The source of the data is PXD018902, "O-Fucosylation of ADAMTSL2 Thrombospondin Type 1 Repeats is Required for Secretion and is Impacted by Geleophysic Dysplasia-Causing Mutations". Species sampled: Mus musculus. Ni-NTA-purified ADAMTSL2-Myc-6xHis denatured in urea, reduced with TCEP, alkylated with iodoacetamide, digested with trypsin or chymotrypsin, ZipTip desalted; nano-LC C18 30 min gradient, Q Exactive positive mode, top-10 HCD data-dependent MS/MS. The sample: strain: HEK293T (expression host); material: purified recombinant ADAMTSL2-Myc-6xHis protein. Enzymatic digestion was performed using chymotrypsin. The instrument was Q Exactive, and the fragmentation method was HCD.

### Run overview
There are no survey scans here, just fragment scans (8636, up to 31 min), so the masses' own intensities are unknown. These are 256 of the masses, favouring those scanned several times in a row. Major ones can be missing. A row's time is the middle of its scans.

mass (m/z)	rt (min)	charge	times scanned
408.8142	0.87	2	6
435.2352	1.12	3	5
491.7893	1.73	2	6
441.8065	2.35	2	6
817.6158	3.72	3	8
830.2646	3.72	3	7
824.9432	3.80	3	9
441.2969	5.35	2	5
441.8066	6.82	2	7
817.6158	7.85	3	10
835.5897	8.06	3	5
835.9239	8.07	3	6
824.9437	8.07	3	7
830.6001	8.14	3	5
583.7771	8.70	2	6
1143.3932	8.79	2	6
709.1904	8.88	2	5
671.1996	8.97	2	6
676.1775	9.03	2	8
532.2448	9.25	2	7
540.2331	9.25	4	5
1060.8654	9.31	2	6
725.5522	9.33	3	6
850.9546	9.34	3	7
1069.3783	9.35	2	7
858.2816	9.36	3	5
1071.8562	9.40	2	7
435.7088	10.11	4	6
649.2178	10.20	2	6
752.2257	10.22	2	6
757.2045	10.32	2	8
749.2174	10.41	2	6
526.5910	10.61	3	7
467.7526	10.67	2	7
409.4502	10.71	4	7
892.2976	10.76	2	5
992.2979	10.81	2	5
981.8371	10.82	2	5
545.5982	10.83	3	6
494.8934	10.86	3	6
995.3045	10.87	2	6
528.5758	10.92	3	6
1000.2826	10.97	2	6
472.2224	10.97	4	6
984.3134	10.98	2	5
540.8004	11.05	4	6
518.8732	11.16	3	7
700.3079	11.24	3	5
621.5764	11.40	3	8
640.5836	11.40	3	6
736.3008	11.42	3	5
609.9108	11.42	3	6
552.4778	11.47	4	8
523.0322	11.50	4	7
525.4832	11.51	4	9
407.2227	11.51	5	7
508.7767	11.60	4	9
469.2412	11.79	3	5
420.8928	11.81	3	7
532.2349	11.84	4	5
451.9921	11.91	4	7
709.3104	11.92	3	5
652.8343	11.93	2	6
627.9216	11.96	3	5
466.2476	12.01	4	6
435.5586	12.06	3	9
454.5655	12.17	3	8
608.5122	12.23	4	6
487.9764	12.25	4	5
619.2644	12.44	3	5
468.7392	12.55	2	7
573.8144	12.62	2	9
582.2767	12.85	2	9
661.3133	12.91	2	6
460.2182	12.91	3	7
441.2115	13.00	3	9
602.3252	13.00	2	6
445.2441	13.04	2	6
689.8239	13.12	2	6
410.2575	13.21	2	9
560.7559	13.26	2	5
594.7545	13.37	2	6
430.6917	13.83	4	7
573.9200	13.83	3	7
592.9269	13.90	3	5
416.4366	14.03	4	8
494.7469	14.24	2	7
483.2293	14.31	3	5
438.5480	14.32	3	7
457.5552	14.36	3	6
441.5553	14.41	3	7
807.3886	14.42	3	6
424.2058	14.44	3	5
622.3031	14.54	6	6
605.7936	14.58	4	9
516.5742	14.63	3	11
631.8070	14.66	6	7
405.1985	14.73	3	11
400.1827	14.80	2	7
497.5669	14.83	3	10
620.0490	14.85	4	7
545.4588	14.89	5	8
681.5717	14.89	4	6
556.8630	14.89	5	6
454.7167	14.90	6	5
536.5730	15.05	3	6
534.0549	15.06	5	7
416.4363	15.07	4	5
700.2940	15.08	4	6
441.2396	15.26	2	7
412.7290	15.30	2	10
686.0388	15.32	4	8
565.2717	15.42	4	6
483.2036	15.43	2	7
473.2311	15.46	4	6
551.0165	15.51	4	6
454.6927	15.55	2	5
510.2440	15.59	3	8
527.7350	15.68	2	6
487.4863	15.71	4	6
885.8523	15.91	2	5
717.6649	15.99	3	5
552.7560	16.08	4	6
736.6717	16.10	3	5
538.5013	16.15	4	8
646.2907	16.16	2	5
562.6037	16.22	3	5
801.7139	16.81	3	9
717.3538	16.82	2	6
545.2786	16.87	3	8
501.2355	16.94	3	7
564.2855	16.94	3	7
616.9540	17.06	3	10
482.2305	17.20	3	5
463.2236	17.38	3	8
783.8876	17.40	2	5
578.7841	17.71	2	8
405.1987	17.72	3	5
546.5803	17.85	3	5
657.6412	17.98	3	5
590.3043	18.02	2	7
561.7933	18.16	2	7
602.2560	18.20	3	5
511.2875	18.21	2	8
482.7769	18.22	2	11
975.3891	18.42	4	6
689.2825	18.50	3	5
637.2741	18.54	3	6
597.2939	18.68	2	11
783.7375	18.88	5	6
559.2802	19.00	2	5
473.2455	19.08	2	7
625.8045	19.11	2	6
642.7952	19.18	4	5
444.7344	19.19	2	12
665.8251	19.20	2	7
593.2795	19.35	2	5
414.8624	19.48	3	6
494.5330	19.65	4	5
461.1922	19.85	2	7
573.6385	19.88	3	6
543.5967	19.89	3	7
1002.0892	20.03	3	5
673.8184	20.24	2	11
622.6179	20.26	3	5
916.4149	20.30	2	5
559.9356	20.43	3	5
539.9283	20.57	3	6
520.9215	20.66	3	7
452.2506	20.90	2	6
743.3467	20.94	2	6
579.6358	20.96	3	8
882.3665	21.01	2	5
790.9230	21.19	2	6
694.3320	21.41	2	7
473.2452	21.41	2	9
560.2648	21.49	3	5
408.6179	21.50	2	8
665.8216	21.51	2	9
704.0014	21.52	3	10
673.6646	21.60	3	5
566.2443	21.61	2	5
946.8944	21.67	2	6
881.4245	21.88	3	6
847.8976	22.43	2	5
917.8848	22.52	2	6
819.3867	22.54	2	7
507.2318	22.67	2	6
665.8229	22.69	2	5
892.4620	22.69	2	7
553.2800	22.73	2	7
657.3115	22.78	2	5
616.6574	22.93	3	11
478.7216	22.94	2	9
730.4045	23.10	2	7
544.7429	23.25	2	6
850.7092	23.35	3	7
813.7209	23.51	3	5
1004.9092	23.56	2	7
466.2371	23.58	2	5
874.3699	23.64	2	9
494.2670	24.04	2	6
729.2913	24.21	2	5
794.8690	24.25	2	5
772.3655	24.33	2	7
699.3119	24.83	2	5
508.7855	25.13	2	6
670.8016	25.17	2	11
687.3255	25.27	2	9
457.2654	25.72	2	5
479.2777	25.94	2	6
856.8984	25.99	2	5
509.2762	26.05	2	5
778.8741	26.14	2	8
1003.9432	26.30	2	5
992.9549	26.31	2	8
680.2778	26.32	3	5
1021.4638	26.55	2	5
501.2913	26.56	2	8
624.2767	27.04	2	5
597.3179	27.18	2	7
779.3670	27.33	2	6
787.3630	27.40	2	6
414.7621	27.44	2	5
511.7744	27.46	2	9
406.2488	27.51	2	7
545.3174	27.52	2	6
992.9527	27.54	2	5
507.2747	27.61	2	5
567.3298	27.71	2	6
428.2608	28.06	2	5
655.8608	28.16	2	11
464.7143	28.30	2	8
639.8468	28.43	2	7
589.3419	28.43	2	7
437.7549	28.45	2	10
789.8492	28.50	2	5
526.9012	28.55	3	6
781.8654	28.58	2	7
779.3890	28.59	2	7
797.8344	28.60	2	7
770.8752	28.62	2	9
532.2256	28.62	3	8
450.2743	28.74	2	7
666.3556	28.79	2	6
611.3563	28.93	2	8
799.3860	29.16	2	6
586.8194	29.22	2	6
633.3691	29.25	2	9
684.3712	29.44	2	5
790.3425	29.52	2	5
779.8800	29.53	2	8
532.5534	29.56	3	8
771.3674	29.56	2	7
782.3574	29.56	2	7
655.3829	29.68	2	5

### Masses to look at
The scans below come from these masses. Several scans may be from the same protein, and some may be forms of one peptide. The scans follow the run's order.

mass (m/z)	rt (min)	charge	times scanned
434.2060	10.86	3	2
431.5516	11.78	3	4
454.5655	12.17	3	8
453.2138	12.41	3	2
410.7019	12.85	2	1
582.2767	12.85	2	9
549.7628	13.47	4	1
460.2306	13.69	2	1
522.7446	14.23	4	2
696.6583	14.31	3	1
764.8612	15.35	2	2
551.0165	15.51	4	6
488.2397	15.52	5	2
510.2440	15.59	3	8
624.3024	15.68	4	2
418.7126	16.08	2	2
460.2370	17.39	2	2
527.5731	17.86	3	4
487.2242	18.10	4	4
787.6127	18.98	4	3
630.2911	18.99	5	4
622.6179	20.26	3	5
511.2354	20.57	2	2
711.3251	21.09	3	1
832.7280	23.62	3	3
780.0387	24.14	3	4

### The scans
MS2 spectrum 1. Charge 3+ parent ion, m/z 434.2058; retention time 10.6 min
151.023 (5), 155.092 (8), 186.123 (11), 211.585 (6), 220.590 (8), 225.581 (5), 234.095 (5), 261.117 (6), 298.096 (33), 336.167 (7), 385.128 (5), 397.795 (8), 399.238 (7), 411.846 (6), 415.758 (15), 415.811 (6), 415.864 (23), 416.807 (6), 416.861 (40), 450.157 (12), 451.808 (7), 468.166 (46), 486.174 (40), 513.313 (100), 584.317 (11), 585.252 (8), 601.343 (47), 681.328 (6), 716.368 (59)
Interpretation: HC(+57.02)STVDGQRQL, 0.99
Protein: ADAMTS-like protein 2 (Adamtsl2, Q7TSK7)
Peak assignments:
298.096: b2
385.128: b3
399.238: y3-NH3
468.166: b4-H2O
486.174: b4
584.317: y5-NH3
585.252: b5
601.343: y5
716.368: y6

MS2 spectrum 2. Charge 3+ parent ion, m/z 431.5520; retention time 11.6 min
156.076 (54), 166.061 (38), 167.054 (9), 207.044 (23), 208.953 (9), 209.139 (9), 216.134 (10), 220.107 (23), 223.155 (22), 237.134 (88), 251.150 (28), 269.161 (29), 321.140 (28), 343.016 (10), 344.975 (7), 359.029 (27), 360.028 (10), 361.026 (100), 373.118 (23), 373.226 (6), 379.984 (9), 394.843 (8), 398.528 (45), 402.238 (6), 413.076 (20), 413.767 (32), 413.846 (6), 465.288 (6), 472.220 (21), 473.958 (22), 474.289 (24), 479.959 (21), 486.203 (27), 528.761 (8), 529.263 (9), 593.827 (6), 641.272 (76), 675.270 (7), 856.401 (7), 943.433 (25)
Interpretation: VHISSKPC(+57.02)DLH, 0.99
Protein: ADAMTS-like protein 2 (Adamtsl2, Q7TSK7)
Peak assignments:
156.076: y1
209.139: a2
237.134: b2
251.150: y2-H2O
269.161: y2
321.140: y5++
373.118: internal-PC(+57.02)D
398.528: y10+++
472.220: y8++
486.203: internal-PC(+57.02)DL
528.761: y9++
529.263: y9++ M+1
641.272: y5
856.401: y7
943.433: y8

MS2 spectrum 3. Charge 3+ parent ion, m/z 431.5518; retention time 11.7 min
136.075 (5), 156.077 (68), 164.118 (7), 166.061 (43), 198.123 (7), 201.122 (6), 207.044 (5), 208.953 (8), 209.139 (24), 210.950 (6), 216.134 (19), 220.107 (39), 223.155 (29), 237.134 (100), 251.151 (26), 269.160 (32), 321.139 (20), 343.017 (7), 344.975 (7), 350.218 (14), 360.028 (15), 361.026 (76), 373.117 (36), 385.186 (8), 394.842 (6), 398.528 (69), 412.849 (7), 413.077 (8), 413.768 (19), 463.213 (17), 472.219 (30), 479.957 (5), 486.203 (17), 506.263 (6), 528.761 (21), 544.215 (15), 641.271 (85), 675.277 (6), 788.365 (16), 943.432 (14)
The same precursor as scan 2 and at about the same time. The peaks in common include scan 2's y1, y2, y5, y5++, y8, y8++, y9++ and y10+++.
Interpretation: VHISSKPC(+57.02)DLH, 0.99
Protein: ADAMTS-like protein 2 (Adamtsl2, Q7TSK7)
Peak assignments:
156.077: y1
198.123: internal-SK-H2O
201.122: internal-IS
209.139: a2
216.134: internal-SK
237.134: b2
251.151: y2-H2O
269.160: y2
321.139: y5++
350.218: b3
373.117: internal-PC(+57.02)D
385.186: y6++
398.528: y10+++
463.213: y8-H2O++
472.219: y8++
486.203: internal-PC(+57.02)DL
528.761: y9++
544.215: y4
641.271: y5
943.432: y8

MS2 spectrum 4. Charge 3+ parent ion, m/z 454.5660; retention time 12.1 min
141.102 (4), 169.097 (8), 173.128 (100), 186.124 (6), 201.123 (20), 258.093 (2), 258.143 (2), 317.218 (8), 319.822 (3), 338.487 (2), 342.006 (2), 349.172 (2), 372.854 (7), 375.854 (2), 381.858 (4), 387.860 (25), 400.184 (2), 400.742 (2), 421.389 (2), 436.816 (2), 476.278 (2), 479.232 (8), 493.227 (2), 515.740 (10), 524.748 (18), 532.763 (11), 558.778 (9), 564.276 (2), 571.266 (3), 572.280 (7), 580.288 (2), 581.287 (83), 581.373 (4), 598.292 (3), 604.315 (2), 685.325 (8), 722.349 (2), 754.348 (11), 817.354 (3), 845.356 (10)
Interpretation: TVPARDGTSC(+57.02)K(+57.02)L, 0.40
Protein: ADAMTS-like protein 2 (Adamtsl2, Q7TSK7), if the peptide is right
Peak assignments:
141.102: internal-PA-CO
169.097: internal-PA
173.128: a2
201.123: b2
317.218: y2
387.860: y10+++
532.763: y9++
564.276: y4
572.280: y10-H2O++
581.287: y10++
598.292: internal-PARDGT
722.349: y6

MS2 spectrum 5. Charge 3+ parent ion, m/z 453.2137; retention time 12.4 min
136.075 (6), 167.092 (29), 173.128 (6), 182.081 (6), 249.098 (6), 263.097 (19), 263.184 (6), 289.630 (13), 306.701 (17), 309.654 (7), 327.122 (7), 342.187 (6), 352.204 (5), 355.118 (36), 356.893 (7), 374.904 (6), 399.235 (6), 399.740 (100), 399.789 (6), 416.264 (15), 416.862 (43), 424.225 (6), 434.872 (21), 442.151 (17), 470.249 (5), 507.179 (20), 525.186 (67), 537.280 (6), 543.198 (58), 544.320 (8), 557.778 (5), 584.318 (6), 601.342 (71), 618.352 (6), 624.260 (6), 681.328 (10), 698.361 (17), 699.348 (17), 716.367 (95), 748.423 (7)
Against scan 1, the neutral mass is about 57.02 Da heavier. Shared peaks include that scan's y5 and y6. Moved by the same mass: scan 1's b2 to 355.118, b3 to 442.151, b4 to 543.198.
Interpretation: (+57.02)-HC(+57.02)STVDGQRQL, 0.70; or H(+57.02)C(+57.02)STVDGQRQL, 0.20
The peaks do not settle the modification site.
Protein: ADAMTS-like protein 2 (Adamtsl2, Q7TSK7)
Peak assignments under the best match:
167.092: a1
263.097: b4-H2O++
327.122: a2
342.187: internal-GQR
355.118: b2
399.235: y3-NH3
416.264: y3
442.151: b3
470.249: internal-GQRQ
525.186: b4-H2O
543.198: b4
544.320: y4
584.318: y5-NH3
601.342: y5
624.260: b5-H2O
698.361: y6-H2O
699.348: y6-NH3
716.367: y6

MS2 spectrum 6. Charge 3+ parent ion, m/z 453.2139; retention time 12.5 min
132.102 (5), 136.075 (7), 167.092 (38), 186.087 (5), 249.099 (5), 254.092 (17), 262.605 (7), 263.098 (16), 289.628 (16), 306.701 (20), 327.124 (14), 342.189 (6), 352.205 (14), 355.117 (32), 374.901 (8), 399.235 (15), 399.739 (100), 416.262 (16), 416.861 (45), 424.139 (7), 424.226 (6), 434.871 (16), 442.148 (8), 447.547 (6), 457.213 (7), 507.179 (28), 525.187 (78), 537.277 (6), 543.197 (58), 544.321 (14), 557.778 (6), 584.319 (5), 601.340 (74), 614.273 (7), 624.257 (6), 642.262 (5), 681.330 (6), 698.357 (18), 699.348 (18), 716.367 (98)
Compared with scan 1, this peptide measures about 57.02 Da heavier. Recurring here: scan 1's y5 and y6. Shifted by that mass: scan 1's b2 to 355.117, b3 to 442.148, b4 to 543.197, b5 to 642.262.
Interpretation: (+57.02)-HC(+57.02)STVDGQRQL, 0.70; or H(+57.02)C(+57.02)STVDGQRQL, 0.20
The peaks do not settle the modification site.
Protein: ADAMTS-like protein 2 (Adamtsl2, Q7TSK7)
Peak assignments under the best match:
132.102: y1
167.092: a1
186.087: internal-GQ
263.098: b4-H2O++
327.124: a2
342.189: internal-GQR
355.117: b2
399.235: y3-NH3
416.262: y3
424.139: b3-H2O
442.148: b3
457.213: internal-DGQR
525.187: b4-H2O
543.197: b4
544.321: y4
584.319: y5-NH3
601.340: y5
614.273: a5
624.257: b5-H2O
642.262: b5
698.357: y6-H2O
716.367: y6

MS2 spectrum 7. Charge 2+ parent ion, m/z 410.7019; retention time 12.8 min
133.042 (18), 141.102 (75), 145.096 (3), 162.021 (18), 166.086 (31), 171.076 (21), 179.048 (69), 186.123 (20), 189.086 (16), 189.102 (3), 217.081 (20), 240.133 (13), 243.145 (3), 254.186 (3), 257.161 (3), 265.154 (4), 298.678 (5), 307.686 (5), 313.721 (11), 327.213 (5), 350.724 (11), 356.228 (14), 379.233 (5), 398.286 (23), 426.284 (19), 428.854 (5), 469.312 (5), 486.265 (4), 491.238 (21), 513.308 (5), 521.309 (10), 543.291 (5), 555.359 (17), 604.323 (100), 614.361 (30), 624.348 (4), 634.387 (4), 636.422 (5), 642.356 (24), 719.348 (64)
Interpretation: TDLRGVC(+57.02), 0.99
Protein: ADAMTS-like protein 2 (Adamtsl2, Q7TSK7)
Peak assignments:
133.042: imm(C(cam))
179.048: y1
189.086: a2
217.081: b2
327.213: internal-LRG
426.284: internal-LRGV
486.265: b4
491.238: y4
543.291: b5
604.323: y5
614.361: a6
624.348: b6-H2O
642.356: b6
719.348: y6

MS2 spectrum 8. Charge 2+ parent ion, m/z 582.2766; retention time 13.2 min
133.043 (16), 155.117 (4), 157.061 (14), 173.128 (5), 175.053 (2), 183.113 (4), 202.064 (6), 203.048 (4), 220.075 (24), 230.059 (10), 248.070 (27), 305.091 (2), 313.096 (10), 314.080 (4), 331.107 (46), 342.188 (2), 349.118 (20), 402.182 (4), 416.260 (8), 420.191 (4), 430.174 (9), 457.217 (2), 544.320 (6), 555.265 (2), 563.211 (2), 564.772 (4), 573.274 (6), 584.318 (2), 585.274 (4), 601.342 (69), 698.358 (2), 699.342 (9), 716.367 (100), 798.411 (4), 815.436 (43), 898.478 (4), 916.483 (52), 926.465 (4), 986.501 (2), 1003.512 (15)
Relative to scan 1, this peptide measures about 137.06 Da lighter. Shared peaks include that scan's y5 and y6. Moved by the same mass: scan 1's b3 to 248.070 (b2 here), b4 to 349.118 (b3 here).
Interpretation: C(+57.02)STVDGQRQL, 0.99
Protein: ADAMTS-like protein 2 (Adamtsl2, Q7TSK7)
Peak assignments:
133.043: a1
220.075: a2
230.059: b2-H2O
248.070: b2
331.107: b3-H2O
342.188: internal-GQR
349.118: b3
416.260: y3
430.174: b4-H2O
457.217: internal-DGQR
544.320: y4
563.211: b5
573.274: precursor-H2O++
584.318: y5-NH3
601.342: y5
698.358: y6-H2O
699.342: y6-NH3
716.367: y6
798.411: y7-NH3
815.436: y7
898.478: y8-H2O
916.483: y8
1003.512: y9

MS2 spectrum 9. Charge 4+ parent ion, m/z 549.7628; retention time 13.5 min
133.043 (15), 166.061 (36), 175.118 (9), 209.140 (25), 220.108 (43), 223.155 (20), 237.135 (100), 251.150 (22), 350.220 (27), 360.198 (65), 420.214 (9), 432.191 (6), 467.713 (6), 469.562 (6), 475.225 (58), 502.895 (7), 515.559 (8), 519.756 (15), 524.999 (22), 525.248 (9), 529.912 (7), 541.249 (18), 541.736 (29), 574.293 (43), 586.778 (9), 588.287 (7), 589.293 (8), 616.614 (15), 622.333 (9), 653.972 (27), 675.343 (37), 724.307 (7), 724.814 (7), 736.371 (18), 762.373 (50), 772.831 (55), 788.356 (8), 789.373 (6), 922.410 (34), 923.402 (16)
Against scan 3, the neutral mass is about 903.39 Da heavier. Shared peaks include scan 3's b2 and b3. Shifted by that mass, divided by the ion's charge: that scan's y5++ to 772.831 (y13++ here).
Interpretation: VHISSKPC(+57.02)DLHC(+57.02)STVDGQR, 0.99
Protein: ADAMTS-like protein 2 (Adamtsl2, Q7TSK7)
Peak assignments:
133.043: imm(C(cam))
175.118: y1
209.140: a2
223.155: internal-HI-CO
237.135: b2
251.150: internal-HI
350.220: b3
360.198: y3
475.225: y4
515.559: y13+++
524.999: y18++++
525.248: y18++++ M+1
574.293: y5
586.778: y10++
653.972: y17+++
675.343: y6
724.307: y12++
724.814: y12++ M+1
762.373: y7
772.831: y13++
922.410: y8

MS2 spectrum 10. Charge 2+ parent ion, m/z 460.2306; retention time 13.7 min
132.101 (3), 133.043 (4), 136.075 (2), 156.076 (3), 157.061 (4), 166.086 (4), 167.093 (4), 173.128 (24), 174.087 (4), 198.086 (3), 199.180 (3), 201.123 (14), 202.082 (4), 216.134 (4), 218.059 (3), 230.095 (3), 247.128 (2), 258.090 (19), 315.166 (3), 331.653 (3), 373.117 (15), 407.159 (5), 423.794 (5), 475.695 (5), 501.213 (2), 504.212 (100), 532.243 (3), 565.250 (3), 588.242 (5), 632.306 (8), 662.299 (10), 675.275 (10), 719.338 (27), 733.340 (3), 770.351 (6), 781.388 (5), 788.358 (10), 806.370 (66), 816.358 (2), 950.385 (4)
Interpretation: ISSKPC(+57.02)DL, 0.99
Protein: ADAMTS-like protein 2 (Adamtsl2, Q7TSK7)
Peak assignments:
132.101: y1
133.043: imm(C(cam))
173.128: a2
201.123: b2
216.134: internal-SK
230.095: internal-PC(+57.02)-CO
247.128: y2
258.090: internal-PC(+57.02)
373.117: internal-PC(+57.02)D
407.159: y3
501.213: internal-KPC(+57.02)D
504.212: y4
632.306: y5
719.338: y6
770.351: b7-H2O
788.358: b7
806.370: y7

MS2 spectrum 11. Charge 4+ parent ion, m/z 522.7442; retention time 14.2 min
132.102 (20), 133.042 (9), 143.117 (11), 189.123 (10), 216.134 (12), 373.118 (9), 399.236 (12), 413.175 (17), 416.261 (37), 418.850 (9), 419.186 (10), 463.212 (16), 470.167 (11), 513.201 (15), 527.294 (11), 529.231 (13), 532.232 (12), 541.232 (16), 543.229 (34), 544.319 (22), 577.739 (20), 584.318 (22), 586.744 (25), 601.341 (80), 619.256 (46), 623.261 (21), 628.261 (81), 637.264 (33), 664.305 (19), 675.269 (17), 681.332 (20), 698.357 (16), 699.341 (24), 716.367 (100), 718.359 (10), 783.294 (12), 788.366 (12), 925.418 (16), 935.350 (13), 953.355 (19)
Against scan 8, this peptide measures about 924.41 Da heavier. Shared peaks include scan 8's y3, y4, y5 and y6.
Interpretation: SSKPC(+57.02)DLHC(+57.02)STVDGQRQL, 0.99
Protein: ADAMTS-like protein 2 (Adamtsl2, Q7TSK7)
Peak assignments:
132.102: y1
133.042: imm(C(cam))
216.134: internal-SK
373.118: internal-PC(+57.02)D
399.236: y3-NH3
416.261: y3
463.212: b8++
527.294: y4-NH3
543.229: b9++
544.319: y4
577.739: b10-H2O++
584.318: y5-NH3
586.744: b10++
601.341: y5
623.261: internal-PC(+57.02)DLH
628.261: b11-H2O++
637.264: b11++
675.269: b6
698.357: y6-H2O
699.341: y6-NH3
716.367: y6
783.294: internal-PC(+57.02)DLHC(+57.02)
788.366: b7
925.418: b8

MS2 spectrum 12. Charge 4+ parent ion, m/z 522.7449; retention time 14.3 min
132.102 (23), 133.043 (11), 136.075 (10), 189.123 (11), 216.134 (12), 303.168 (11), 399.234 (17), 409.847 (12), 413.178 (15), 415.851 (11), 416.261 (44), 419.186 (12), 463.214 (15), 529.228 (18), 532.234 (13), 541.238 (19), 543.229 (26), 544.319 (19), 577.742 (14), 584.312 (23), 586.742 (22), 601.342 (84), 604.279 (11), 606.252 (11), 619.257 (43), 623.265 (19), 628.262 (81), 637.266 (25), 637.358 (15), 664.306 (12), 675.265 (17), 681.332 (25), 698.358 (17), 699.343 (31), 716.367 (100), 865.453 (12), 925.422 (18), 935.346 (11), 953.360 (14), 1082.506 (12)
The same precursor as scan 11 and at about the same time. Recurring here: that scan's b9++, b10++, b11++, y1, y3, y4, y5 and y6.
Interpretation: SSKPC(+57.02)DLHC(+57.02)STVDGQRQL, 0.99
Protein: ADAMTS-like protein 2 (Adamtsl2, Q7TSK7)
Peak assignments:
132.102: y1
133.043: imm(C(cam))
216.134: internal-SK
303.168: b3
399.234: y3-NH3
416.261: y3
463.214: b8++
543.229: b9++
544.319: y4
577.742: b10-H2O++
584.312: y5-NH3
586.742: b10++
601.342: y5
628.262: b11-H2O++
637.266: b11++
675.265: b6
698.358: y6-H2O
699.343: y6-NH3
716.367: y6
925.422: b8

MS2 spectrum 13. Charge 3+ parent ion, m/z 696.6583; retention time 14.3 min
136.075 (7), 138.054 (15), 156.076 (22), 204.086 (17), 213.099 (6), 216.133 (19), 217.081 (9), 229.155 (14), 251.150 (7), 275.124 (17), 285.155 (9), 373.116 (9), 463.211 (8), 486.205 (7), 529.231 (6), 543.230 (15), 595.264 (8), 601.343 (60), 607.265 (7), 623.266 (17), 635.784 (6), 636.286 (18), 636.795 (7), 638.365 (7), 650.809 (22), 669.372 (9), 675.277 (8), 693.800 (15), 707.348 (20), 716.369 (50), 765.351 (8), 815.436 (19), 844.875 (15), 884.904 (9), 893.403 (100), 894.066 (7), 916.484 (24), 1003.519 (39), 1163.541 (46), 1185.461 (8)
Same neutral mass as scan 12, at another charge and at about the same time. The peaks in common include that scan's b6, b8++, b9++, y5 and y6.
Interpretation: SSKPC(+57.02)DLHC(+57.02)STVDGQRQL, 0.99
Protein: ADAMTS-like protein 2 (Adamtsl2, Q7TSK7)
Peak assignments:
216.133: internal-SK
251.150: internal-LH
285.155: b3-H2O
373.116: internal-PC(+57.02)D
463.211: b8++
486.205: internal-PC(+57.02)DL
543.230: b9++
601.343: y5
650.809: y11++
675.277: b6
707.348: y12++
716.369: y6
815.436: y7
844.875: y14++
893.403: y15++
916.484: y8
1003.519: y9
1163.541: y10

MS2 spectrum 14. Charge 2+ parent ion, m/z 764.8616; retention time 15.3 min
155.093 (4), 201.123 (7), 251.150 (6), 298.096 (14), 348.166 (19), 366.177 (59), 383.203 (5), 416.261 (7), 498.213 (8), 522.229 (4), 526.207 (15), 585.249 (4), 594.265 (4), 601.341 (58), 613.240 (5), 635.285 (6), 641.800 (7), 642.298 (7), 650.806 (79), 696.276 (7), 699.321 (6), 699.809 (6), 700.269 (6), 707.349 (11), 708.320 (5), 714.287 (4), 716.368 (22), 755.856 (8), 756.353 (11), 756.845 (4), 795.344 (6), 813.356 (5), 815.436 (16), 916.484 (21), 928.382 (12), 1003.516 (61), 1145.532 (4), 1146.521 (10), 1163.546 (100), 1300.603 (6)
Against scan 1, this peptide measures about 228.11 Da heavier. The peaks in common include scan 1's y5 and y6. Shifted by that mass: that scan's b2 to 526.207 (b4 here), b3 to 613.240 (b5 here), b4 to 714.287 (b6 here), b5 to 813.356 (b7 here).
Interpretation: DLHC(+57.02)STVDGQRQL, 0.99
Protein: ADAMTS-like protein 2 (Adamtsl2, Q7TSK7)
Peak assignments:
201.123: a2
251.150: internal-LH
298.096: internal-HC(+57.02)
348.166: b3-H2O
366.177: b3
416.261: y3
498.213: a4
526.207: b4
601.341: y5
613.240: b5
635.285: b11++
641.800: y11-H2O++
642.298: y11-NH3++
650.806: y11++
696.276: b6-H2O
699.321: b12++
707.349: y12++
714.287: b6
716.368: y6
755.856: precursor-H2O++
756.353: precursor-NH3++
795.344: b7-H2O
813.356: b7
815.436: y7
916.484: y8
928.382: b8
1003.516: y9
1145.532: y10-H2O
1146.521: y10-NH3
1163.546: y10
1300.603: y11

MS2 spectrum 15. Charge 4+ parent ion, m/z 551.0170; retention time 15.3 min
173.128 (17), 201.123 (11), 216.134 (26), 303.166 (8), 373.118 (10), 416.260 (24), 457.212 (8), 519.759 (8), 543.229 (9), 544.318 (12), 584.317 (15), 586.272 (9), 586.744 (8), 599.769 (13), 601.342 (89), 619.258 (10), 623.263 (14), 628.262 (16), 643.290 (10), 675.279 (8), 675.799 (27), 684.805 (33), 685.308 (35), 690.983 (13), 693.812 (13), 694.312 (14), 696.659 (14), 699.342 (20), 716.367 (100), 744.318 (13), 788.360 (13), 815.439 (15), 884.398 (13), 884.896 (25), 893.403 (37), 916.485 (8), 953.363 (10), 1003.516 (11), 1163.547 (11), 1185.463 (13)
Relative to scan 13, the neutral mass is about 113.09 Da heavier. The peaks in common include scan 13's y5, y6, y7, y8, y9 and y10. Moved by the same mass, divided by the ion's charge: scan 13's b6 to 788.360 (b7 here), b8++ to 519.759 (b9++ here), b9++ to 599.769 (b10++ here).
Interpretation: ISSKPC(+57.02)DLHC(+57.02)STVDGQRQL, 0.99
Protein: ADAMTS-like protein 2 (Adamtsl2, Q7TSK7)
Peak assignments:
173.128: a2
201.123: b2
216.134: internal-SK
303.166: internal-SSK
373.118: internal-PC(+57.02)D
416.260: y3
457.212: internal-DGQR
519.759: b9++
544.318: y4
584.317: y5-NH3
599.769: b10++
601.342: y5
623.263: internal-PC(+57.02)DLH
643.290: b11++
684.805: b12-H2O++
685.308: b12-H2O++ M+1
693.812: b12++
694.312: b12++ M+1
696.659: y18+++
699.342: y6-NH3
716.367: y6
788.360: b7
815.439: y7
884.398: b16-H2O++
884.896: b16-H2O++ M+1
893.403: b16++
916.485: y8
1003.516: y9
1163.547: y10

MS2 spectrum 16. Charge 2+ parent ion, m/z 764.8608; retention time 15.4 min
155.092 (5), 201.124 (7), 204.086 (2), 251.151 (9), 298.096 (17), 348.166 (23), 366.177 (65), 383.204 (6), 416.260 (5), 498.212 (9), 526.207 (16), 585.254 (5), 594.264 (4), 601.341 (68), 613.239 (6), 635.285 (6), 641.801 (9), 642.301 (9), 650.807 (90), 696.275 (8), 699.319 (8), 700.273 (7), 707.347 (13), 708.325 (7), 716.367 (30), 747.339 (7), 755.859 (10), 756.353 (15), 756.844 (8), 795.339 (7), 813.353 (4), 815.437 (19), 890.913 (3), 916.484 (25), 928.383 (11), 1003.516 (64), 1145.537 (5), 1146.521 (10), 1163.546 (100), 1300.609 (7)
Same precursor as scan 14 and at about the same time. Recurring here: that scan's y6, y7, y8, y9, y10, y11, y11++ and y12++.
Interpretation: DLHC(+57.02)STVDGQRQL, 0.99
Protein: ADAMTS-like protein 2 (Adamtsl2, Q7TSK7)
Peak assignments:
201.124: a2
251.151: internal-LH
298.096: internal-HC(+57.02)
348.166: b3-H2O
366.177: b3
416.260: y3
498.212: a4
526.207: b4
601.341: y5
613.239: b5
635.285: b11++
641.801: y11-H2O++
642.301: y11-H2O++ M+1
650.807: y11++
696.275: b6-H2O
699.319: b12++
707.347: y12++
716.367: y6
755.859: precursor-H2O++
756.353: precursor-NH3++
795.339: b7-H2O
813.353: b7
815.437: y7
916.484: y8
928.383: b8
1003.516: y9
1145.537: y10-H2O
1146.521: y10-NH3
1163.546: y10
1300.609: y11

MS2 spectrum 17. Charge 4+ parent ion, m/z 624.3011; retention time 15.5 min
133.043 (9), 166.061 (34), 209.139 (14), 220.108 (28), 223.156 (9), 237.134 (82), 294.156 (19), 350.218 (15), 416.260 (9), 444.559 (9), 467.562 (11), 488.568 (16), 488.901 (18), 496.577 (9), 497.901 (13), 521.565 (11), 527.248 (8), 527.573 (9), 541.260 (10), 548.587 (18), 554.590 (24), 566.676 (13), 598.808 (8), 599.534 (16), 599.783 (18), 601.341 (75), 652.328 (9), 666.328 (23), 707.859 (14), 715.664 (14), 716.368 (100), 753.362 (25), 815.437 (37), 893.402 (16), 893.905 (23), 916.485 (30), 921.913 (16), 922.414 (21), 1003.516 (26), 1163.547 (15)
Interpretation: VHISSK(+57.02)PC(+57.02)DLHC(+57.02)STVDGQRQL, 0.45; or VHISSKPC(+57.02)D(+57.02)LHC(+57.02)STVDGQRQL, 0.15; or VHISSKPC(+57.02)DLH(+57.02)C(+57.02)STVDGQRQL, 0.10
The peaks do not settle the modification site.
Protein: ADAMTS-like protein 2 (Adamtsl2, Q7TSK7), if the peptide is right
Peak assignments under the best match:
133.043: imm(C(cam))
209.139: a2
237.134: b2
350.218: b3
416.260: y3
444.559: b11+++
497.901: b12+++
541.260: b9++
599.534: y20++++
599.783: y20++++ M+1
601.341: y5
666.328: b11++
715.664: y18+++
716.368: y6
753.362: y19+++
815.437: y7
893.402: y15++
893.905: y15++ M+1
916.485: y8
1003.516: y9
1163.547: y10

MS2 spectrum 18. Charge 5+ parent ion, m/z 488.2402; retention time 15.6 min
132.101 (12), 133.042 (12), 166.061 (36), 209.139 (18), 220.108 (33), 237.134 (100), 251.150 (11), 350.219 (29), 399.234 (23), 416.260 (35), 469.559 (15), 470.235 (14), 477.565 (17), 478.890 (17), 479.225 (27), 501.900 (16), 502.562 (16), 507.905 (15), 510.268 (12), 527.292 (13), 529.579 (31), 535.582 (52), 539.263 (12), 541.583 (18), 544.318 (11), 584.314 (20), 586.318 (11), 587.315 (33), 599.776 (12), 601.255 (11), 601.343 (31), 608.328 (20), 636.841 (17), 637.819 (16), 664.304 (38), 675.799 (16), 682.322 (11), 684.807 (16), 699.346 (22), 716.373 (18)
Compared with scan 15, the neutral mass is about 236.13 Da heavier. Shared peaks include that scan's y3, y4, y5 and y6. Moved by the same mass, divided by the ion's charge: that scan's b9++ to 637.819 (b11++ here).
Interpretation: VHISSKPC(+57.02)DLHC(+57.02)STVDGQRQL, 0.99
Protein: ADAMTS-like protein 2 (Adamtsl2, Q7TSK7)
Peak assignments:
132.101: y1
133.042: imm(C(cam))
209.139: a2
237.134: b2
251.150: internal-HI
350.219: b3
399.234: y3-NH3
416.260: y3
478.890: b12+++
479.225: b12+++ M+1
507.905: b13+++
527.292: y4-NH3
541.583: b14+++
544.318: y4
584.314: y5-NH3
601.343: y5
637.819: b11++
699.346: y6-NH3
716.373: y6

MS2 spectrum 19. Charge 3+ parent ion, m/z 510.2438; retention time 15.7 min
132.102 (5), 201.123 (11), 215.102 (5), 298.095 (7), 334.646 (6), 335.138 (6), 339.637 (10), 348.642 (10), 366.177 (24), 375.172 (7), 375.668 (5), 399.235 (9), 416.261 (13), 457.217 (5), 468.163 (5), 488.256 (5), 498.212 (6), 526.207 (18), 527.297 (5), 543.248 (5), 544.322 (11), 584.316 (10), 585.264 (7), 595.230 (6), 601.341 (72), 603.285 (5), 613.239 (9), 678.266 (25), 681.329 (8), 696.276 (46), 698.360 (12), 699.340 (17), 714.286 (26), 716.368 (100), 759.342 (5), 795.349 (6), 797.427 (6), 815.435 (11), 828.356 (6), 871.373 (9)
Same neutral mass as scan 14, at another charge and at about the same time. Recurring here: scan 14's b3, b4, b5, b6, y3, y5, y6 and y7.
Interpretation: DLHC(+57.02)STVDGQRQL, 0.99
Protein: ADAMTS-like protein 2 (Adamtsl2, Q7TSK7)
Peak assignments:
132.102: y1
201.123: a2
215.102: internal-VD
298.095: internal-HC(+57.02)
348.642: b6-H2O++
366.177: b3
399.235: y3-NH3
416.261: y3
457.217: internal-DGQR
498.212: a4
526.207: b4
527.297: y4-NH3
544.322: y4
584.316: y5-NH3
595.230: b5-H2O
601.341: y5
613.239: b5
696.276: b6-H2O
698.360: y6-H2O
699.340: y6-NH3
714.286: b6
716.368: y6
795.349: b7-H2O
797.427: y7-H2O
815.435: y7

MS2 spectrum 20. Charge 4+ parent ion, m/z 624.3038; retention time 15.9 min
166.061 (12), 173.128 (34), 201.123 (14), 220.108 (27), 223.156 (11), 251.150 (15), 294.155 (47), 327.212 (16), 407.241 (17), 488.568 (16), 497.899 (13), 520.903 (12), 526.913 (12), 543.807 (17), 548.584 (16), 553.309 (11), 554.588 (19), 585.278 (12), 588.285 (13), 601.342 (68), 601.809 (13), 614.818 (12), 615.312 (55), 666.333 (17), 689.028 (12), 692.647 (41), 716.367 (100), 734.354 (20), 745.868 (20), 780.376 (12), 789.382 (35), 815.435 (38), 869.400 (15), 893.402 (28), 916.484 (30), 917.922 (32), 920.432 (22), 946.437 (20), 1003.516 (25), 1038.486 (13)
Interpretation: (+57.02)-VHISSKPC(+57.02)DLHC(+57.02)STVDGQRQL, 0.20; or VH(+57.02)ISSKPC(+57.02)DLHC(+57.02)STVDGQRQL, 0.15
The peaks do not settle the modification site.
Protein: ADAMTS-like protein 2 (Adamtsl2, Q7TSK7), if the peptide is right
Peak assignments under the best match:
173.128: internal-IS-CO
201.123: internal-IS
223.156: internal-HI-CO
251.150: internal-HI
294.155: b2
407.241: b3
497.899: b12+++
526.913: b13+++
585.278: y20++++
601.342: y5
666.333: b11++
716.367: y6
734.354: y19+++
815.435: y7
893.402: y15++
916.484: y8
1003.516: y9

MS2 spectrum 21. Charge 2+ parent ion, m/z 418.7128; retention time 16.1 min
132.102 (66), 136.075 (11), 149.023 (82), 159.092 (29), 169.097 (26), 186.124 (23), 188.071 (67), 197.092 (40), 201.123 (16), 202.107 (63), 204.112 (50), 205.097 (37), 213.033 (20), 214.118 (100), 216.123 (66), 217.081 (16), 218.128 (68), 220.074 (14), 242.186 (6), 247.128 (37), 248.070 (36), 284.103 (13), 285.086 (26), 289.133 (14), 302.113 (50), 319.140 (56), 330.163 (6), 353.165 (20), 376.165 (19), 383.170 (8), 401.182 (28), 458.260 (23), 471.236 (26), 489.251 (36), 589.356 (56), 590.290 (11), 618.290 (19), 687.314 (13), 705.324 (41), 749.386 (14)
Interpretation: SC(+57.02)KLTDL, 0.99
Protein: ADAMTS-like protein 2 (Adamtsl2, Q7TSK7)
Peak assignments:
132.102: y1
220.074: a2
247.128: y2
248.070: b2
330.163: y3-H2O
353.165: b6++
376.165: b3
458.260: internal-KLTD
471.236: b4-H2O
489.251: b4
589.356: y5
687.314: b6-H2O
705.324: b6
749.386: y6

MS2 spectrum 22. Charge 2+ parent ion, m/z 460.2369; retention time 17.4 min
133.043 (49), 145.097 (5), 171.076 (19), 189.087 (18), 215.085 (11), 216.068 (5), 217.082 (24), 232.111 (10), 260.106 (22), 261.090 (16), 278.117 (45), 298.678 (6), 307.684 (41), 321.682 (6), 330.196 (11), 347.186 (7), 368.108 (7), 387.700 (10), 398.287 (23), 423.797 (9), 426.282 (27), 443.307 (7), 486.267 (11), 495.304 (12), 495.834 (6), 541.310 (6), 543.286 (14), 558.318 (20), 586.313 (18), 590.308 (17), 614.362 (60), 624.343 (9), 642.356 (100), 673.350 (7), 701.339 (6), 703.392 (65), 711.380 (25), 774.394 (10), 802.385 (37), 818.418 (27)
Relative to scan 7, this peptide measures about 99.07 Da heavier. Recurring here: scan 7's b2, b4, b5 and b6. Moved by the same mass: scan 7's y1 to 278.117 (y2 here), y4 to 590.308 (y5 here), y5 to 703.392 (y6 here), y6 to 818.418 (y7 here).
Interpretation: TDLRGVC(+57.02)V, 0.99
Protein: ADAMTS-like protein 2 (Adamtsl2, Q7TSK7)
Peak assignments:
133.043: imm(C(cam))
189.087: a2
217.082: b2
260.106: y2-H2O
278.117: y2
321.682: b6++
426.282: internal-LRGV
486.267: b4
543.286: b5
590.308: y5
614.362: a6
624.343: b6-H2O
642.356: b6
703.392: y6
774.394: a7
802.385: b7
818.418: y7

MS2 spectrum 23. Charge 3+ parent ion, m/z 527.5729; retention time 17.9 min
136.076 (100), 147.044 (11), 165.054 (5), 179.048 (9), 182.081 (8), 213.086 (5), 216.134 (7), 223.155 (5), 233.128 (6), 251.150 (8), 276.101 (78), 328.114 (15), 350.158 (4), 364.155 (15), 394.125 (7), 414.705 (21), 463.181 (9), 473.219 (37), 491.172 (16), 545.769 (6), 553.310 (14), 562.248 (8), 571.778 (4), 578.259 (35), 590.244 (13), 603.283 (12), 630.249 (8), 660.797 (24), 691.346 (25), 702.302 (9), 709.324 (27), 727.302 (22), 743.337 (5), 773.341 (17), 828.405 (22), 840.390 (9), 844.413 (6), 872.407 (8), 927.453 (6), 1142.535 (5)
Interpretation: YPDDYVHISSKPC(+57.02), 0.99
Protein: ADAMTS-like protein 2 (Adamtsl2, Q7TSK7)
Peak assignments:
136.076: imm(Y)
179.048: y1
213.086: internal-PD
216.134: internal-SK
223.155: internal-HI-CO
233.128: a2
251.150: internal-HI
276.101: y2
328.114: internal-PDD
394.125: internal-DDY
414.705: y7++
463.181: a4
473.219: y4-H2O
491.172: b4
545.769: y9++
578.259: y5
590.244: internal-PDDYV
603.283: y10++
660.797: y11++
691.346: y6
709.324: y12++
727.302: internal-PDDYVH
828.405: y7

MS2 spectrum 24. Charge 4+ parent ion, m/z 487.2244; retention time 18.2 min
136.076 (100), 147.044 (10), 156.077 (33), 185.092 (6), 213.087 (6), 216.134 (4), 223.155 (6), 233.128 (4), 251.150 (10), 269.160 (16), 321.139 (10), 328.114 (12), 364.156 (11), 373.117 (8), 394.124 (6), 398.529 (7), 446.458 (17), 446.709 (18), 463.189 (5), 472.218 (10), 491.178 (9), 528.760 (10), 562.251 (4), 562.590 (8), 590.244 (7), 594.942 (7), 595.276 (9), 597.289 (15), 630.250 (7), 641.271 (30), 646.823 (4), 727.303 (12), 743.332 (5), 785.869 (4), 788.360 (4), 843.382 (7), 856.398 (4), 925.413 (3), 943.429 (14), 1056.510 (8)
Against scan 23, the neutral mass is about 365.17 Da heavier. Recurring here: scan 23's b4. Shifted by that mass, divided by the ion's charge: that scan's y2 to 641.271 (y5 here), y5 to 943.429 (y8 here), y6 to 1056.510 (y9 here), y7++ to 597.289 (y10++ here), y10++ to 785.869 (y13++ here).
Interpretation: YPDDYVHISSKPC(+57.02)DLH, 0.99
Protein: ADAMTS-like protein 2 (Adamtsl2, Q7TSK7)
Peak assignments:
136.076: imm(Y)
156.077: y1
185.092: internal-PD-CO
213.087: internal-PD
216.134: internal-SK
233.128: a2
251.150: y2-H2O
269.160: y2
321.139: y5++
328.114: internal-PDD
373.117: internal-PC(+57.02)D
394.124: internal-DDY
398.529: y10+++
446.458: y15++++
446.709: y15++++ M+1
472.218: y8++
491.178: b4
528.760: y9++
562.590: y14+++
590.244: internal-PDDYV
594.942: y15+++
595.276: y15+++ M+1
597.289: y10++
641.271: y5
646.823: y11++
727.303: internal-PDDYVH
785.869: y13++
843.382: y14++
856.398: y7
925.413: y8-H2O
943.429: y8
1056.510: y9

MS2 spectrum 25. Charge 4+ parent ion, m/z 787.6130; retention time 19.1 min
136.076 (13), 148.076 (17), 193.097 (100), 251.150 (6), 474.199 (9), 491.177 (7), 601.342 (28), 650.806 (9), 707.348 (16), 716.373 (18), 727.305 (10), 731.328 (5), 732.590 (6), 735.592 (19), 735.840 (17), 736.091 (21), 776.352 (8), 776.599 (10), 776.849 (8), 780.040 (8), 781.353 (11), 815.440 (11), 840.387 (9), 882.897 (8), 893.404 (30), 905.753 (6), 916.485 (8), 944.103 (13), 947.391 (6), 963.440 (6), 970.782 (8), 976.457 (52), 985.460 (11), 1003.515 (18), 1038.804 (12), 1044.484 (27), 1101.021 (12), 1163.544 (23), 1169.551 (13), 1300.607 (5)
Interpretation: YPDDYVH(+57.02)ISSKPC(+57.02)DLHC(+57.02)STVDGQRQL, 0.35; or (+57.02)-YPDDYVHISSKPC(+57.02)DLHC(+57.02)STVDGQRQL, 0.25
The peaks do not settle the modification site.
Protein: ADAMTS-like protein 2 (Adamtsl2, Q7TSK7), if the peptide is right
Peak assignments under the best match:
136.076: imm(Y)
474.199: b7++
491.177: b4
601.342: y5
650.806: y11++
707.348: y12++
716.373: y6
815.440: y7
893.404: y15++
916.485: y8
947.391: b7
963.440: b24+++
1003.515: y9
1044.484: y18++
1101.021: y19++
1163.544: y10
1300.607: y11

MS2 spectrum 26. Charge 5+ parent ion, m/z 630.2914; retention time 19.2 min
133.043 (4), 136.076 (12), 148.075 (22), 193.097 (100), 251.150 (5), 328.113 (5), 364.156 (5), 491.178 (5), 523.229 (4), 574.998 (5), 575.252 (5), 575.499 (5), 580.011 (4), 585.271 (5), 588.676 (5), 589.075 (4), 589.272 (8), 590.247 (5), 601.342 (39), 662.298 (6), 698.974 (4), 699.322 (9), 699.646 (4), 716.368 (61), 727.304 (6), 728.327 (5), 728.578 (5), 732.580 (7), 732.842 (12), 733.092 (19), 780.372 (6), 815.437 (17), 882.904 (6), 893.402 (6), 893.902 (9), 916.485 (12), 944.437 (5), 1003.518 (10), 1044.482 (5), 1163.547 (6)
Interpretation: YPDDYVH(+57.02)ISSKPC(+57.02)DLHC(+57.02)STVDGQRQL, 0.20; or (+57.02)-YPDDYVHISSKPC(+57.02)DLHC(+57.02)STVDGQRQL, 0.10
The peaks do not settle the modification site.
Protein: ADAMTS-like protein 2 (Adamtsl2, Q7TSK7), if the peptide is right
Peak assignments under the best match:
133.043: imm(C(cam))
136.076: imm(Y)
328.113: internal-PDD
491.178: b4
590.247: internal-PDDYV
601.342: y5
662.298: b16+++
716.368: y6
815.437: y7
893.402: y15++
893.902: y15++ M+1
916.485: y8
1003.518: y9
1044.482: y18++
1163.547: y10

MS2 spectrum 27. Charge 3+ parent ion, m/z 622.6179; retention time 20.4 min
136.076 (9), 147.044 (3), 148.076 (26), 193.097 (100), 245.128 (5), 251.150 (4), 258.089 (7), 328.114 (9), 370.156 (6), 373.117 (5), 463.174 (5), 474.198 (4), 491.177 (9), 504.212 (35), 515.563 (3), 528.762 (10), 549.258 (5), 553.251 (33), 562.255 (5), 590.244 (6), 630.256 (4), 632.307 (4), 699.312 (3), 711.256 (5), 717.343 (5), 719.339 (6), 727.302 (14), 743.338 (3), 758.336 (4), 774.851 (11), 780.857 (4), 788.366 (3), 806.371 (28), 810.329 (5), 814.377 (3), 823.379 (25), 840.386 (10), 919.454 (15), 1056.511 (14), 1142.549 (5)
Compared with scan 10, this peptide measures about 946.39 Da heavier. Shared peaks include that scan's y4, y5, y6 and y7.
Interpretation: (+57.02)-YPDDYVHISSKPC(+57.02)DL, 0.85
Protein: ADAMTS-like protein 2 (Adamtsl2, Q7TSK7)
Peak assignments:
136.076: imm(Y)
193.097: a1
251.150: internal-HI
258.089: internal-PC(+57.02)
328.114: internal-PDD
373.117: internal-PC(+57.02)D
474.198: b7++
491.177: internal-PDDY
504.212: y4
528.762: y9++
549.258: y14+++
590.244: internal-PDDYV
632.307: y5
711.256: b5
717.343: y12++
719.339: y6
727.302: internal-PDDYVH
774.851: y13++
788.366: y7-H2O
806.371: y7
810.329: b6
814.377: y14-H2O++
823.379: y14++
919.454: y8
1056.511: y9

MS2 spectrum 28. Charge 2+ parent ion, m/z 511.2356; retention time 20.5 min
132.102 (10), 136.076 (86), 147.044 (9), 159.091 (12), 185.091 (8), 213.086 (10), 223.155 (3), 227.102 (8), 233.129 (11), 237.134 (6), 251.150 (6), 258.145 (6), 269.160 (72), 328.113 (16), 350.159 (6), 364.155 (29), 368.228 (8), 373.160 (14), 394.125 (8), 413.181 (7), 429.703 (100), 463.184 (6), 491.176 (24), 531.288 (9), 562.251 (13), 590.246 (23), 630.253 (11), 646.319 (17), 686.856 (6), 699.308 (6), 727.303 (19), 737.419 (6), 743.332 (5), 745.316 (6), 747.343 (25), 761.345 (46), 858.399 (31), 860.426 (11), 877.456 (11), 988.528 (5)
Compared with scan 23, this peptide measures about 559.24 Da lighter. Recurring here: scan 23's b4. Moved by the same mass, divided by the ion's charge: scan 23's y6 to 132.102 (y1 here), y7 to 269.160 (y2 here), y12++ to 429.703 (y7++ here).
Interpretation: YPDDYVHI, 0.99
Protein: ADAMTS-like protein 2 (Adamtsl2, Q7TSK7)
Peak assignments:
132.102: y1
136.076: imm(Y)
185.091: internal-PD-CO
213.086: internal-PD
233.129: a2
237.134: internal-VH
251.150: y2-H2O
269.160: y2
328.113: internal-PDD
368.228: y3
394.125: internal-DDY
429.703: y7++
463.184: a4
491.176: b4
531.288: y4
590.246: internal-PDDYV
646.319: y5
727.303: internal-PDDYVH
743.332: y6-H2O
761.345: y6
858.399: y7

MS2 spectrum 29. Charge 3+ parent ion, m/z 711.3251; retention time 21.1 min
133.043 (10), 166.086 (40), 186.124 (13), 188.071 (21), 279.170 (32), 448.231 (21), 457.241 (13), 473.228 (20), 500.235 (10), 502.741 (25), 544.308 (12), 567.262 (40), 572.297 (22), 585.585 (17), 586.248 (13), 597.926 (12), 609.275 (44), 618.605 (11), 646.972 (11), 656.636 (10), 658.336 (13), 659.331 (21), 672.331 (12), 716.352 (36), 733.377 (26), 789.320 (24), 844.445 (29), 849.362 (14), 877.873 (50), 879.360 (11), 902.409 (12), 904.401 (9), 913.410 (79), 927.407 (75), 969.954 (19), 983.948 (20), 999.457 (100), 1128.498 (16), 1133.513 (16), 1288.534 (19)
Interpretation: RGVC(+57.02)VSGKC(+57.02)EPIGC(+57.02)DGVLF with a sodium ion in place of a proton (+21.982 Da) (unlocalised), 0.90
Protein: ADAMTS-like protein 2 (Adamtsl2, Q7TSK7)
Peak assignments:
133.043: imm(C(cam))
166.086: y1
186.124: internal-GK
279.170: y2
473.228: b4
502.741: b9++
567.262: b10++
572.297: b5
659.331: b6
672.331: b12++
716.352: b7
789.320: y7
844.445: b8
849.362: b15++
877.873: b16++
902.409: y8
927.407: b17++
983.948: b18++
999.457: y9
1128.498: y10
1133.513: b10
1288.534: y11

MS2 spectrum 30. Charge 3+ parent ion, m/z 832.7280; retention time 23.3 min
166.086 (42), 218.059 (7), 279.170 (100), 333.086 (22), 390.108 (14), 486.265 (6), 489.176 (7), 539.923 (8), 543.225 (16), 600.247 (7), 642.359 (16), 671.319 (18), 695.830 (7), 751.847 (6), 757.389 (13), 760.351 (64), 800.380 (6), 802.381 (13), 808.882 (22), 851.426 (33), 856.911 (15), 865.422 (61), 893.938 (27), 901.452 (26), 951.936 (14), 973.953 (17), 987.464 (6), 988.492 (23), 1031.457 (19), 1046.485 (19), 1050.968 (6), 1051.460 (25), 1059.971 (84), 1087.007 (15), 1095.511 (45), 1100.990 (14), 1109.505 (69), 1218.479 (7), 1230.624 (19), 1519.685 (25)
Against scan 22, the neutral mass is about 1576.70 Da heavier. Shared peaks include scan 22's b4, b6 and b7.
Interpretation: TDLRGVC(+57.02)VSGK(+57.02)C(+57.02)EPIGC(+57.02)DGVLF, 0.75
Protein: ADAMTS-like protein 2 (Adamtsl2, Q7TSK7), if the peptide is right
Peak assignments:
166.086: y1
218.059: internal-GC(+57.02)
279.170: y2
333.086: internal-GC(+57.02)D
390.108: internal-GC(+57.02)DG
486.265: b4
543.225: internal-PIGC(+57.02)D
600.247: internal-PIGC(+57.02)DG
642.359: b6
695.830: b12++
751.847: b13-NH3++
760.351: b13++
802.381: b7
808.882: b14++
856.911: b15-NH3++
865.422: b15++
893.938: b16++
901.452: b8
973.953: b17++
988.492: b9
1031.457: b18++
1050.968: b19-H2O++
1051.460: b19-NH3++
1059.971: b19++
1100.990: b20-NH3++
1109.505: b20++
1230.624: b11
1519.685: b13

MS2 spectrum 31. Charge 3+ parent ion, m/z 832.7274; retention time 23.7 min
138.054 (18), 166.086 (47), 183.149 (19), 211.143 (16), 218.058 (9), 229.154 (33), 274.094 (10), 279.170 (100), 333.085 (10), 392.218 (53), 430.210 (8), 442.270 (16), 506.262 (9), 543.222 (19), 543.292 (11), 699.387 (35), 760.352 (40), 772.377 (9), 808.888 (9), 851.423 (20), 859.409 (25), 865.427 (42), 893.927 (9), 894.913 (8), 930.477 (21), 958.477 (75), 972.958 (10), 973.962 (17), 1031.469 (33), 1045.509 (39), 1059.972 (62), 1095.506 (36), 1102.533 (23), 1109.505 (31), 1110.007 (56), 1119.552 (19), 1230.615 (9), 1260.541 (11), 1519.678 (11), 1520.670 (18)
Interpretation: (+57.02)-TDLRGVC(+57.02)VSGKC(+57.02)EPIGC(+57.02)DGVLF, 0.40; or TD(+57.02)LRGVC(+57.02)VSGKC(+57.02)EPIGC(+57.02)DGVLF, 0.25
The peaks do not settle the modification site.
Protein: ADAMTS-like protein 2 (Adamtsl2, Q7TSK7), if the peptide is right
Peak assignments under the best match:
166.086: y1
183.149: internal-PI-CO
211.143: internal-PI
218.058: internal-GC(+57.02)
279.170: y2
333.085: internal-GC(+57.02)D
430.210: b7++
543.222: internal-PIGC(+57.02)D
543.292: b4
699.387: b6
760.352: b13++
808.888: b14++
859.409: b7
865.427: b15++
893.927: b16++
930.477: a8
958.477: b8
973.962: b17++
1031.469: b18++
1045.509: b9
1059.972: b19++
1102.533: b10
1109.505: b20++
1110.007: b20++ M+1
1230.615: b11
1519.678: b13
1520.670: y14-H2O

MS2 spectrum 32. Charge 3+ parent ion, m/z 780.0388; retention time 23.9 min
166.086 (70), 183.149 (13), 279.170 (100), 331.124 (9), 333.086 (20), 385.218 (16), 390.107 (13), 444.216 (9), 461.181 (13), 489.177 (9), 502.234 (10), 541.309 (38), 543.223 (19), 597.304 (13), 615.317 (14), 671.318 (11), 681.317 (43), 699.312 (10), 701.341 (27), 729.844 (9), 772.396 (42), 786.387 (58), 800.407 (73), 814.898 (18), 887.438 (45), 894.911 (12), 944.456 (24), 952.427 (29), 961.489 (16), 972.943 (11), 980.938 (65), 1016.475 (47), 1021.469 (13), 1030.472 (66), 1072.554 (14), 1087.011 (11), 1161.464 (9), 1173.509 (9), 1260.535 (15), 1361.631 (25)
Against scan 29, this peptide measures about 206.14 Da heavier. Shared peaks include that scan's y1 and y2. Shifted by that mass, divided by the ion's charge: scan 29's b15++ to 952.427 (b17++ here), b16++ to 980.938 (b18++ here), b17++ to 1030.472 (b19++ here), b18++ to 1087.011 (b20++ here).
Interpretation: DLRGVC(+57.02)VSGKC(+57.02)EPIGC(+57.02)DGVLF, 0.99
Protein: ADAMTS-like protein 2 (Adamtsl2, Q7TSK7)
Peak assignments:
166.086: y1
279.170: y2
333.086: internal-GC(+57.02)D
385.218: b3
390.107: internal-GC(+57.02)DG
541.309: b5
543.223: internal-PIGC(+57.02)D
681.317: b12++
701.341: b6
729.844: b13++
786.387: b14++
800.407: b7
814.898: b15++
887.438: b8
894.911: b16++
944.456: b9
952.427: b17++
980.938: b18++
1021.469: b19-H2O++
1030.472: b19++
1072.554: b10
1087.011: b20++
1361.631: b12

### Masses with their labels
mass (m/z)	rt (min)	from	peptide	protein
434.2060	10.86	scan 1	HC(+57.02)STVDGQRQL	Adamtsl2
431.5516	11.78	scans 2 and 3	VHISSKPC(+57.02)DLH	Adamtsl2
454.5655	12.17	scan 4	TVPARDGTSC(+57.02)K(+57.02)L (only a guess)	Adamtsl2, if the peptide is right
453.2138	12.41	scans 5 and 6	(+57.02)-HC(+57.02)STVDGQRQL (site uncertain)	Adamtsl2
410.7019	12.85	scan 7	TDLRGVC(+57.02)	Adamtsl2
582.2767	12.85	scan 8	C(+57.02)STVDGQRQL	Adamtsl2
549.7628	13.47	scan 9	VHISSKPC(+57.02)DLHC(+57.02)STVDGQR	Adamtsl2
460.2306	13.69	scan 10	ISSKPC(+57.02)DL	Adamtsl2
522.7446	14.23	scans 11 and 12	SSKPC(+57.02)DLHC(+57.02)STVDGQRQL	Adamtsl2
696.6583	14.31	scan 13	SSKPC(+57.02)DLHC(+57.02)STVDGQRQL	Adamtsl2
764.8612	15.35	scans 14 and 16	DLHC(+57.02)STVDGQRQL	Adamtsl2
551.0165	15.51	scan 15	ISSKPC(+57.02)DLHC(+57.02)STVDGQRQL	Adamtsl2
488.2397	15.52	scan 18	VHISSKPC(+57.02)DLHC(+57.02)STVDGQRQL	Adamtsl2
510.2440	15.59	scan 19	DLHC(+57.02)STVDGQRQL	Adamtsl2
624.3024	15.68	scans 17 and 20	VHISSK(+57.02)PC(+57.02)DLHC(+57.02)STVDGQRQL (only a guess)	Adamtsl2, if the peptide is right
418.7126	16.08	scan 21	SC(+57.02)KLTDL	Adamtsl2
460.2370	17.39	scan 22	TDLRGVC(+57.02)V	Adamtsl2
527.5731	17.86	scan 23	YPDDYVHISSKPC(+57.02)	Adamtsl2
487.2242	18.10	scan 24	YPDDYVHISSKPC(+57.02)DLH	Adamtsl2
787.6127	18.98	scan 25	YPDDYVH(+57.02)ISSKPC(+57.02)DLHC(+57.02)STVDGQRQL (only a guess)	Adamtsl2, if the peptide is right
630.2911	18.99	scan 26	YPDDYVH(+57.02)ISSKPC(+57.02)DLHC(+57.02)STVDGQRQL (only a guess)	Adamtsl2, if the peptide is right
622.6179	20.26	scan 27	(+57.02)-YPDDYVHISSKPC(+57.02)DL	Adamtsl2
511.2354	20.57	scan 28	YPDDYVHI	Adamtsl2
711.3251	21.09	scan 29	RGVC(+57.02)VSGKC(+57.02)EPIGC(+57.02)DGVLF with a sodium ion in place of a proton (+21.982 Da); the site is not settled	Adamtsl2
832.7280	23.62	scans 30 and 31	TDLRGVC(+57.02)VSGK(+57.02)C(+57.02)EPIGC(+57.02)DGVLF (uncertain)	Adamtsl2, if the peptide is right
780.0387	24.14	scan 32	DLRGVC(+57.02)VSGKC(+57.02)EPIGC(+57.02)DGVLF	Adamtsl2

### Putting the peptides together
- Scans 1, 2, 3, 5, 6, 7, 8, 9, 10, 11, 12, 13, 14, 15, 16, 18, 19, 21, 22, 23, 24, 27, 28, 29 and 32: 18 peptides of ADAMTS-like protein 2 (Adamtsl2, Q7TSK7). These scans cover residues 136-161 and 170-195 of its 957 residues. Scans 4, 17, 20, 25, 26, 30 and 31 may belong here too.